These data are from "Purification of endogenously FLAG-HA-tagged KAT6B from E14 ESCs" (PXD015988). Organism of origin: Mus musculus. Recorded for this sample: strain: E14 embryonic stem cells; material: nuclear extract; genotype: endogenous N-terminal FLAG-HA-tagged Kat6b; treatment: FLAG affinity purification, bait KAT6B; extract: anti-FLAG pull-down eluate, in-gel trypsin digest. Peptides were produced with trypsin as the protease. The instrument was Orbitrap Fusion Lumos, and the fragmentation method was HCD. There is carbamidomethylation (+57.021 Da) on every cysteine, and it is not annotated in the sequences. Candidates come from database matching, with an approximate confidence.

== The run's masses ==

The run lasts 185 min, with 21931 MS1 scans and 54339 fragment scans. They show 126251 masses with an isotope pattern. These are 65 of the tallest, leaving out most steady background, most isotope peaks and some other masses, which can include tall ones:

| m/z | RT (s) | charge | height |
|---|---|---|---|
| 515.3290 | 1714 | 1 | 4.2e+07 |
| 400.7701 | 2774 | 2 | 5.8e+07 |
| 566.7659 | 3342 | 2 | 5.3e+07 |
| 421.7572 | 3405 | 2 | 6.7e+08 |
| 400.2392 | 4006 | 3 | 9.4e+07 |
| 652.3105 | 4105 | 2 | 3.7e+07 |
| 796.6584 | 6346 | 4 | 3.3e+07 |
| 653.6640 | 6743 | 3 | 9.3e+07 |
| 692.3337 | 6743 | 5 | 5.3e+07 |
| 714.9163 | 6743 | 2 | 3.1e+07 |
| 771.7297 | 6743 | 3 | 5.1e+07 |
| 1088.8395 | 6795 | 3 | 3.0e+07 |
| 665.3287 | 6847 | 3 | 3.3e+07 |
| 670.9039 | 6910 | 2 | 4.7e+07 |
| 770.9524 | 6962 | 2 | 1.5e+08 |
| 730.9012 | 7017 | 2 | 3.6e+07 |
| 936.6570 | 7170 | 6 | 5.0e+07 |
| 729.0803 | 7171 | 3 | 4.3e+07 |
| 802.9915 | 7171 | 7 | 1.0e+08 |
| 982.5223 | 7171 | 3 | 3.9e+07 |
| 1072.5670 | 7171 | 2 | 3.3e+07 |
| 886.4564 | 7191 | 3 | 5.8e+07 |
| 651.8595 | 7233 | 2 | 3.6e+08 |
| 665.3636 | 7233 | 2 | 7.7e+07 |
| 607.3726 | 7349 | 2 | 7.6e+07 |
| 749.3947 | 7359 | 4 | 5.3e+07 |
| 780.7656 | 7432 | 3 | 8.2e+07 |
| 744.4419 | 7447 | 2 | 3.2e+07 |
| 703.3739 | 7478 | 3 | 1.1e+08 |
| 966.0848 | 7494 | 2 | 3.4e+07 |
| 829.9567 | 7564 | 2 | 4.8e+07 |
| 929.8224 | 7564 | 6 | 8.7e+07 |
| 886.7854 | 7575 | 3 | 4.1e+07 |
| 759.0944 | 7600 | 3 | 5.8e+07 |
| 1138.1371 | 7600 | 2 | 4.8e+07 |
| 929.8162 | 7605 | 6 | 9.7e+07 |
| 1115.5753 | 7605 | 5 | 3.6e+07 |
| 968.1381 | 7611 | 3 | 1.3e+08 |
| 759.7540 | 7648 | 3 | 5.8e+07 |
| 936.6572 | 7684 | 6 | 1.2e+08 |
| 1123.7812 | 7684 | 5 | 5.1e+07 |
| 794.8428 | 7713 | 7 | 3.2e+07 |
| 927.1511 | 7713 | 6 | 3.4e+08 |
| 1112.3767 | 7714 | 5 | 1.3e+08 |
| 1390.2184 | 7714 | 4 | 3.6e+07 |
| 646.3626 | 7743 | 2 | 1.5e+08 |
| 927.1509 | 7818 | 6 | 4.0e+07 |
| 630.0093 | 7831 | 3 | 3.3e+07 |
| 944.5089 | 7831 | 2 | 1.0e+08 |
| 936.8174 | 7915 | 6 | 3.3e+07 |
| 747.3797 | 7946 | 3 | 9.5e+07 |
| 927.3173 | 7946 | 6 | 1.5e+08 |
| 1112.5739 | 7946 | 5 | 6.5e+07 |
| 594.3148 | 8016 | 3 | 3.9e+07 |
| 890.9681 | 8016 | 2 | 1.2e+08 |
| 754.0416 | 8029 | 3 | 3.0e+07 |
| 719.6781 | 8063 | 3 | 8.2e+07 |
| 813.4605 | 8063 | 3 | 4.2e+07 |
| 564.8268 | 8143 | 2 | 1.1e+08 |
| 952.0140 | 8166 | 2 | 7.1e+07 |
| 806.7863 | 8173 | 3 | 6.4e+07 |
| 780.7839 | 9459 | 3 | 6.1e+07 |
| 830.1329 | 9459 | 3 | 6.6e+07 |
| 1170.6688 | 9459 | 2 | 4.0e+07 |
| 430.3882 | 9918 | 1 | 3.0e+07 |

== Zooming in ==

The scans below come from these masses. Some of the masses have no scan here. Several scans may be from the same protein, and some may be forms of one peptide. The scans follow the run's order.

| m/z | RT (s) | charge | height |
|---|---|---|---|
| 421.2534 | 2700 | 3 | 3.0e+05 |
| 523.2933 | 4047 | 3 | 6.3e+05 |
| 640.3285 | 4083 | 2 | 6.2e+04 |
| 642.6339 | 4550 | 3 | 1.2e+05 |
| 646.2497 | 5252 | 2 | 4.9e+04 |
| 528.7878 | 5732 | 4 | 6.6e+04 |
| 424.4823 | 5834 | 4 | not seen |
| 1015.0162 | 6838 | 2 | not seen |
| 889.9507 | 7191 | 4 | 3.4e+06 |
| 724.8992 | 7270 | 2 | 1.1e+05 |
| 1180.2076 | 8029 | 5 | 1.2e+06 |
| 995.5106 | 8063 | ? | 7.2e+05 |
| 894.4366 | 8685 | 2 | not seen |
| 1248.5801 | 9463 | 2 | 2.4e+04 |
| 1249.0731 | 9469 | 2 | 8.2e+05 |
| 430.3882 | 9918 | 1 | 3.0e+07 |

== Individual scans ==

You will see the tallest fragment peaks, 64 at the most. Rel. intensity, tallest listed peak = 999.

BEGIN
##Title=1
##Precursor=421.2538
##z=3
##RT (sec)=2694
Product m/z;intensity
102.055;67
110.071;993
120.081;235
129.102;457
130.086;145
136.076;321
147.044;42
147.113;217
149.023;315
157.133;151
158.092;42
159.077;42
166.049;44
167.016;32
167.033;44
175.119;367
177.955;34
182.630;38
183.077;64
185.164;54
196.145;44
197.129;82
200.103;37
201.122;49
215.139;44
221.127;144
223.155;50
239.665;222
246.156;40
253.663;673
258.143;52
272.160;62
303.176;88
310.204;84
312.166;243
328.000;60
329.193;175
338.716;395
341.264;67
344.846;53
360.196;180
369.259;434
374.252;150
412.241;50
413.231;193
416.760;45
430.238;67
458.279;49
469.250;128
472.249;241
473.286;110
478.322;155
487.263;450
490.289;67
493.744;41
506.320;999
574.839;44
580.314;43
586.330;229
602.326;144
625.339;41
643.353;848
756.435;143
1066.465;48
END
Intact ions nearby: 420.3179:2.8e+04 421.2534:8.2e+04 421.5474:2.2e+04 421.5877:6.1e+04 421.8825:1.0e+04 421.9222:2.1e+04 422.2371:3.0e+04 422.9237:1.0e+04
Shortlist:
- RVIHLGVGTPGR, very high
From: Protein CMSS1 (Cmss1, Q9CZT6)
Labelled peaks: {"506.320": "b4", "110.071": "immonium H", "643.353": "y7", "253.663": "b4 2+", "487.263": "y5", "369.259": "b3", "338.716": "b6 2+", "175.119": "y1", "312.166": "y3-NH3", "120.081": "b2-NH3 2+", "586.330": "y6", "329.193": "y3", "478.322": "a4", "756.435": "y8", "469.250": "y5-H2O", "310.204": "b5 2+", "341.264": "a3", "430.238": "y4", "258.143": "internal-VGT", "458.279": "b9-H2O 2+", "416.760": "b8 2+", "158.092": "y1-NH3", "159.077": "internal-GT", "625.339": "y7-H2O"}

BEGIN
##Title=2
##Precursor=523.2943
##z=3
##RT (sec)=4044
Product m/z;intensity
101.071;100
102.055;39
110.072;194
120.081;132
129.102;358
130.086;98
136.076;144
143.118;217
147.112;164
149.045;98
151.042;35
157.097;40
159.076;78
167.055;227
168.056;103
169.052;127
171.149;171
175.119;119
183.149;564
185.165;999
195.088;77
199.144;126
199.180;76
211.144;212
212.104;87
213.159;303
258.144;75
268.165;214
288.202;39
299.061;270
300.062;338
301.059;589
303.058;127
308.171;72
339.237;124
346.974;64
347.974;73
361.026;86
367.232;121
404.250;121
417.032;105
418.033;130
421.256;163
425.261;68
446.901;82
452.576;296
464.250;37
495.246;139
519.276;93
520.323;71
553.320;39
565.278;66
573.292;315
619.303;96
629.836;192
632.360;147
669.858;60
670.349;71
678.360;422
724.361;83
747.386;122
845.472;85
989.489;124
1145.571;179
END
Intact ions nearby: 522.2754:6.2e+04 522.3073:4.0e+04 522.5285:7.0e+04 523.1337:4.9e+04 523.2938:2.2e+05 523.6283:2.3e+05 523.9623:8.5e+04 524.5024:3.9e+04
Shortlist:
- LVPLGVNQDLDKEK, very high
From: Peregrin (Brpf1, B2RRD7)
Labelled peaks: {"185.165": "a2", "678.360": "y12 2+", "129.102": "y1-H2O", "573.292": "y10 2+", "213.159": "b2", "452.576": "y12 3+", "268.165": "internal-PLG", "629.836": "y11 2+", "1145.571": "y10", "147.112": "y1", "632.360": "y5", "495.246": "y8 2+", "989.489": "y8", "747.386": "y6", "404.250": "y3", "367.232": "internal-VPLG", "101.071": "immonium Q", "130.086": "y1-NH3", "519.276": "y4", "258.144": "y2-H2O", "308.171": "y5-NH3 2+", "102.055": "immonium E"}

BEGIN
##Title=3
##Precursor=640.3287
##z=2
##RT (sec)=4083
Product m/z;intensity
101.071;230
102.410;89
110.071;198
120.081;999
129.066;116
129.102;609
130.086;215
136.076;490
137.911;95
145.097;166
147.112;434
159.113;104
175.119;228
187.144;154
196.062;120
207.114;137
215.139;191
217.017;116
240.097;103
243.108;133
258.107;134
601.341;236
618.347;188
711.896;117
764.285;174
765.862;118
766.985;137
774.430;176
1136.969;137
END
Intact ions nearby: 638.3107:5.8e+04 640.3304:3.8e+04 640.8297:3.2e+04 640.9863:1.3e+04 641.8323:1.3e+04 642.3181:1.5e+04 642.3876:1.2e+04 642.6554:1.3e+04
Shortlist:
- QEFTGVGATLEK, high
From: Ecto-NOX disulfide-thiol exchanger 1 (Enox1, Q8BHR2)
Labelled peaks: {"120.081": "immonium F", "129.102": "y1-H2O", "147.112": "y1", "101.071": "a1", "130.086": "y1-NH3", "618.347": "y6", "774.430": "y8", "258.107": "b2", "240.097": "b2-H2O"}

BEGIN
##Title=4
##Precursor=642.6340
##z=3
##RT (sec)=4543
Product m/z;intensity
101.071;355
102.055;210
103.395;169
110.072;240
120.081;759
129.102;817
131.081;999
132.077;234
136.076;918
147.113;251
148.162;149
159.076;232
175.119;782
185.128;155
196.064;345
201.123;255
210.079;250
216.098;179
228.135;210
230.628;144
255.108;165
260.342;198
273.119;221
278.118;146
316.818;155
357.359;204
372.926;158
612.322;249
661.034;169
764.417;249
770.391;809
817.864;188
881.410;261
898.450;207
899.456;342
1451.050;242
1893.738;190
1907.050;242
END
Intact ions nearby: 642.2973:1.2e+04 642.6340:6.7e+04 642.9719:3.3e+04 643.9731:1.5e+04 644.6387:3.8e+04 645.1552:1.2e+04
Shortlist:
- SANQFYSMVQSANSHVR, high
From: Ecto-NOX disulfide-thiol exchanger 1 (Enox1, Q8BHR2)
Labelled peaks: {"131.081": "a2", "136.076": "immonium Y", "770.391": "y7", "175.119": "y1", "120.081": "immonium F", "101.071": "immonium Q", "612.322": "y5", "110.072": "immonium H", "159.076": "b2", "273.119": "b3", "228.135": "internal-VQ", "898.450": "y8", "216.098": "internal-QS", "255.108": "b3-H2O"}

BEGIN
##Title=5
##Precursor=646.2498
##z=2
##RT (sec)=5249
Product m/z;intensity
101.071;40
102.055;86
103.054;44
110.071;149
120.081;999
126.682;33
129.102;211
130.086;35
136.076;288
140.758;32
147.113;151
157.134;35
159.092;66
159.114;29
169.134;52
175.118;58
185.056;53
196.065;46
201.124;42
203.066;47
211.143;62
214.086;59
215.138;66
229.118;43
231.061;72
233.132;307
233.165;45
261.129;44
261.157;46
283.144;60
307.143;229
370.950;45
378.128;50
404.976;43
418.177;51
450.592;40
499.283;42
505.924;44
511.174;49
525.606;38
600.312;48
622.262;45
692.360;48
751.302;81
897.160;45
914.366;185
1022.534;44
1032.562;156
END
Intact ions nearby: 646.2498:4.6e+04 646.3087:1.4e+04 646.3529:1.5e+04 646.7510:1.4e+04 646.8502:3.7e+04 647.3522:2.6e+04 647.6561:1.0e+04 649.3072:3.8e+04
Shortlist:
- DDFYEWECK, very high
From: Ecto-NOX disulfide-thiol exchanger 1 (Enox1, Q8BHR2)
Labelled peaks: {"120.081": "immonium F", "136.076": "immonium Y", "307.143": "y2", "129.102": "y1-H2O", "914.366": "y6", "147.113": "y1", "102.055": "immonium E", "751.302": "y5", "231.061": "b2", "159.092": "immonium W", "418.177": "y3-H2O", "378.128": "b3", "203.066": "a2", "622.262": "y4", "130.086": "y1-NH3"}

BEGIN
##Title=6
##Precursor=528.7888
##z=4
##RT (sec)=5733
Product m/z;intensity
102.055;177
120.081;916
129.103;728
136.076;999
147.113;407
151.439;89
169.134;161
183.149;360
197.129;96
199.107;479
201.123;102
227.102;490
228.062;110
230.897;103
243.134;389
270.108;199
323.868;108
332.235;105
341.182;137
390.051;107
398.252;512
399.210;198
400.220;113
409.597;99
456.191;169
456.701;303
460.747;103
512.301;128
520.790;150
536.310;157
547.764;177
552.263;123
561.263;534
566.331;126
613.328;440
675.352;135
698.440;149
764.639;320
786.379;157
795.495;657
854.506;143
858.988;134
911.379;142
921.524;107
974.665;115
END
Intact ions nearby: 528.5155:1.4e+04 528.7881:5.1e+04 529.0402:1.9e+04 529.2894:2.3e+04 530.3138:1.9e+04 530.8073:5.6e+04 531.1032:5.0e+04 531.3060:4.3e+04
Shortlist:
- EGM(+15.99)FHHGVPIPVPPLEVLK, high
From: Peregrin (Brpf1, B2RRD7)
Labelled peaks: {"120.081": "immonium F", "129.103": "y1-H2O", "795.495": "y7", "561.263": "b10 2+", "398.252": "y7 2+", "147.113": "y1", "270.108": "b3-CH4SO", "102.055": "a1", "456.191": "b8 2+", "536.310": "internal-PPLEV", "698.440": "y6", "911.379": "b8", "552.263": "b10-H2O 2+"}

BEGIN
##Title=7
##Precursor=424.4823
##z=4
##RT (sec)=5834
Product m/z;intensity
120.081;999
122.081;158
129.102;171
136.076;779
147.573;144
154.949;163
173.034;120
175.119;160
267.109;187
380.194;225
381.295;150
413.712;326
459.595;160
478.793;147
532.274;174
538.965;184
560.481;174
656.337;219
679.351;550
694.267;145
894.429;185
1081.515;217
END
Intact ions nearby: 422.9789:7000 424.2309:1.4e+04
Shortlist:
- EHLYLVLFFDNKR at M+1, very high
From: Peregrin (Brpf1, B2RRD7)
Labelled peaks: {"120.081": "immonium F", "136.076": "immonium Y", "679.351": "y5", "413.712": "y6 2+", "380.194": "b3", "656.337": "b5", "267.109": "b2", "532.274": "y4", "175.119": "y1"}

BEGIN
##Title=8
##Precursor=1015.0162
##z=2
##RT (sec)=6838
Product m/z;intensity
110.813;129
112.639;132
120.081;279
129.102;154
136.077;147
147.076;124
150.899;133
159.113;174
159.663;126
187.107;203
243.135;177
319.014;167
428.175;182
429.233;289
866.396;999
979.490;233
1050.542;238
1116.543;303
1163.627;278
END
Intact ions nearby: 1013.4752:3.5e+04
Shortlist:
- SVIELEELHLPDSCFLK, high
From: Protein CMSS1 (Cmss1, Q9CZT6)
Labelled peaks: {"866.396": "y7", "1116.543": "y9", "429.233": "b4", "120.081": "immonium F", "1163.627": "b10", "1050.542": "b9", "979.490": "y8", "187.107": "b2", "243.135": "internal-IE", "159.113": "a2", "129.102": "y1-H2O"}

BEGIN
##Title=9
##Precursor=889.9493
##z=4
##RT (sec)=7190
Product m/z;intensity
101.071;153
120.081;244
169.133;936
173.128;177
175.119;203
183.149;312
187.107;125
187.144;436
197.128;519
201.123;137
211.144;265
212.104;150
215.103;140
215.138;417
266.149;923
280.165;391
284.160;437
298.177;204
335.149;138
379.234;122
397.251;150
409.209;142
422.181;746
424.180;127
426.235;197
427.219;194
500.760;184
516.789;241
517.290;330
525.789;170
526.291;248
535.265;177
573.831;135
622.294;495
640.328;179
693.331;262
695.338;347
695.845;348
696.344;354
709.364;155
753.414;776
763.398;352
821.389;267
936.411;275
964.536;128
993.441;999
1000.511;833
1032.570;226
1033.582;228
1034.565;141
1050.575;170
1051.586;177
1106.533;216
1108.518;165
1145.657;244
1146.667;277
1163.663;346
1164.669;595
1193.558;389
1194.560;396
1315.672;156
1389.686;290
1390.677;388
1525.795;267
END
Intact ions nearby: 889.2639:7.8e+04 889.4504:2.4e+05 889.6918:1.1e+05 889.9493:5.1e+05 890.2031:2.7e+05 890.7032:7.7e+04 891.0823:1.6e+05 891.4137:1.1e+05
Shortlist:
- TLEQLQEKDTGN(+0.98)IFSEPVPLSEVPDYLDHIK at M+1, very low
- TLEQLQEKDTGNIFSEPVPLSEVPDYLDHIK at M+2, very low
- TLEQLQ(+0.98)EKDTGNIFSEPVPLSEVPDYLDHIK at M+1, very low
- TLEQ(+0.98)LQEKDTGNIFSEPVPLSEVPDYLDHIK at M+1, very low
The extra dalton could be deamidation or an isotope peak.
From: Peregrin (Brpf1, B2RRD7), if the peptide is right
Labelled peaks for the leading candidate: {"1000.511": "y8", "197.128": "b2-H2O", "187.144": "a2", "215.138": "b2", "696.344": "b6-NH3", "763.398": "y13 2+", "1525.795": "y13", "120.081": "immonium F", "500.760": "y8 2+", "1315.672": "y11", "101.071": "immonium Q", "397.251": "y3"}

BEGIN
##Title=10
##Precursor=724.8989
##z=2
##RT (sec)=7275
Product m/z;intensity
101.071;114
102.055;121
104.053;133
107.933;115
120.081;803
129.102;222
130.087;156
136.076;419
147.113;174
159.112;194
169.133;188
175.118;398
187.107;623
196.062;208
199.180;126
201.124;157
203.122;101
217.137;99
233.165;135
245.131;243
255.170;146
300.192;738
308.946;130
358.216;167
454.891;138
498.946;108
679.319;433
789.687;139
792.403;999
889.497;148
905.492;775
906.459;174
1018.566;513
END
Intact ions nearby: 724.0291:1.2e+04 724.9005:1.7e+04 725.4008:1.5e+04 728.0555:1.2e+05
Shortlist:
- SVLMLILCSSAVR, very high
From: Protein CMSS1 (Cmss1, Q9CZT6)
Labelled peaks: {"792.403": "y7", "905.492": "y8", "300.192": "b3", "187.107": "b2", "1018.566": "y9", "679.319": "y6", "175.118": "y1", "245.131": "internal-LM", "159.112": "a2", "358.216": "internal-LML", "104.053": "immonium M", "217.137": "internal-LM-CO"}

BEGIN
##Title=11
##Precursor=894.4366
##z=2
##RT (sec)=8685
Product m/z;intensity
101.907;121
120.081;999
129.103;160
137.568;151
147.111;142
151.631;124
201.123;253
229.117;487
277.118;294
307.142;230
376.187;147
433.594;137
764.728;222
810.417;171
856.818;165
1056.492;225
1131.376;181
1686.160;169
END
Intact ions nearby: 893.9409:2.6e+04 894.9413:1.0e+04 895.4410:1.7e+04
Shortlist:
- EVFELLDMGVFSLCK at M+1, high
From: Protein CMSS1 (Cmss1, Q9CZT6)
Labelled peaks: {"120.081": "immonium F", "229.117": "b2", "277.118": "internal-FE", "201.123": "a2", "307.142": "y2", "1056.492": "y9", "810.417": "y7", "129.103": "y1-H2O", "376.187": "b3", "147.111": "y1"}

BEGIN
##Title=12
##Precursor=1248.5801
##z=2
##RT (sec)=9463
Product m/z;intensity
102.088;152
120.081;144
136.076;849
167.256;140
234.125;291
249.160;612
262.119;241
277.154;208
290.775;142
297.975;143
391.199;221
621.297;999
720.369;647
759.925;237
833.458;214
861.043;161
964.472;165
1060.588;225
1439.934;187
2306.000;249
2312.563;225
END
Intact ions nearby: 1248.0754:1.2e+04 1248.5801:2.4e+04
Shortlist:
- YLNFDDFEEDFNLIVSNCLK at M+1, high
From: Peregrin (Brpf1, B2RRD7)
Labelled peaks: {"621.297": "y5", "136.076": "immonium Y", "720.369": "y6", "249.160": "a2", "234.125": "internal-NF-CO", "262.119": "internal-NF", "1060.588": "y9", "391.199": "b3", "833.458": "y7", "277.154": "b2", "120.081": "immonium F"}

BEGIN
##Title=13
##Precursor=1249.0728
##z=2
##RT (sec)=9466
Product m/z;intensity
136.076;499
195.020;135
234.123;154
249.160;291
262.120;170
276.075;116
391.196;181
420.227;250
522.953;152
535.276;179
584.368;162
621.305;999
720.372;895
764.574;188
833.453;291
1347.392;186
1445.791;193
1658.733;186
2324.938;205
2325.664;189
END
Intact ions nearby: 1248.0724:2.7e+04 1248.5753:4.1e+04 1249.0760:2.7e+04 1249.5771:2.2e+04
Shortlist:
- YLNFDDFEEDFNLIVSNCLK at M+2, high
- YLNFDDFEEDFN(+0.98)LIVSNCLK at M+1, very low
The extra dalton could be deamidation or an isotope peak.
From: Peregrin (Brpf1, B2RRD7)
Labelled peaks for the leading candidate: {"621.305": "y5", "720.372": "y6", "136.076": "immonium Y", "833.453": "y7", "249.160": "a2", "420.227": "y3", "391.196": "b3", "262.120": "internal-NF", "234.123": "internal-NF-CO"}

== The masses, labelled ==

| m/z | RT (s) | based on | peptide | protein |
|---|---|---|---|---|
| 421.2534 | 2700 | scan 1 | RVIHLGVGTPGR | Cmss1 |
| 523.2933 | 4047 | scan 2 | LVPLGVNQDLDKEK | Brpf1 |
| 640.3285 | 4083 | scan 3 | QEFTGVGATLEK | Enox1 |
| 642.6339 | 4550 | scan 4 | SANQFYSMVQSANSHVR | Enox1 |
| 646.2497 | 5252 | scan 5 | DDFYEWECK | Enox1 |
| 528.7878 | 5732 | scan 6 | EGM(+15.99)FHHGVPIPVPPLEVLK | Brpf1 |
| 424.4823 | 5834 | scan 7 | EHLYLVLFFDNKR at M+1 | Brpf1 |
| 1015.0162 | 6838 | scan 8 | SVIELEELHLPDSCFLK | Cmss1 |
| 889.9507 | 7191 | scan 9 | TLEQLQEKDTGN(+0.98)IFSEPVPLSEVPDYLDHIK at M+1 (only a guess) | Brpf1, if the peptide is right |
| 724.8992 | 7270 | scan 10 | SVLMLILCSSAVR | Cmss1 |
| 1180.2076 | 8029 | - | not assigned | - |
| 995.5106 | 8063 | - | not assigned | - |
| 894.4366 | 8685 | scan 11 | EVFELLDMGVFSLCK at M+1 | Cmss1 |
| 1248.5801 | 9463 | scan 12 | YLNFDDFEEDFNLIVSNCLK at M+1 | Brpf1 |
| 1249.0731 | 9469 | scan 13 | YLNFDDFEEDFNLIVSNCLK at M+2 | Brpf1 |
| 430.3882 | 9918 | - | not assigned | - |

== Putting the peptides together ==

- Scans 1, 8, 10 and 11: 4 peptides of Protein CMSS1 (Cmss1, Q9CZT6). These scans cover residues 105-121, 152-164, 201-212 and 253-267 of its 276 residues.
- Scans 2, 6, 7, 12 and 13: 4 peptides of Peregrin (Brpf1, B2RRD7). These scans cover residues 686-705, 1109-1127, 1138-1150 and 1160-1173 of its 1212 residues. Scan 9 may belong here too.
- Scans 3, 4 and 5: 3 peptides of Ecto-NOX disulfide-thiol exchanger 1 (Enox1, Q8BHR2). These scans cover residues 223-231, 299-315 and 619-630 of its 643 residues.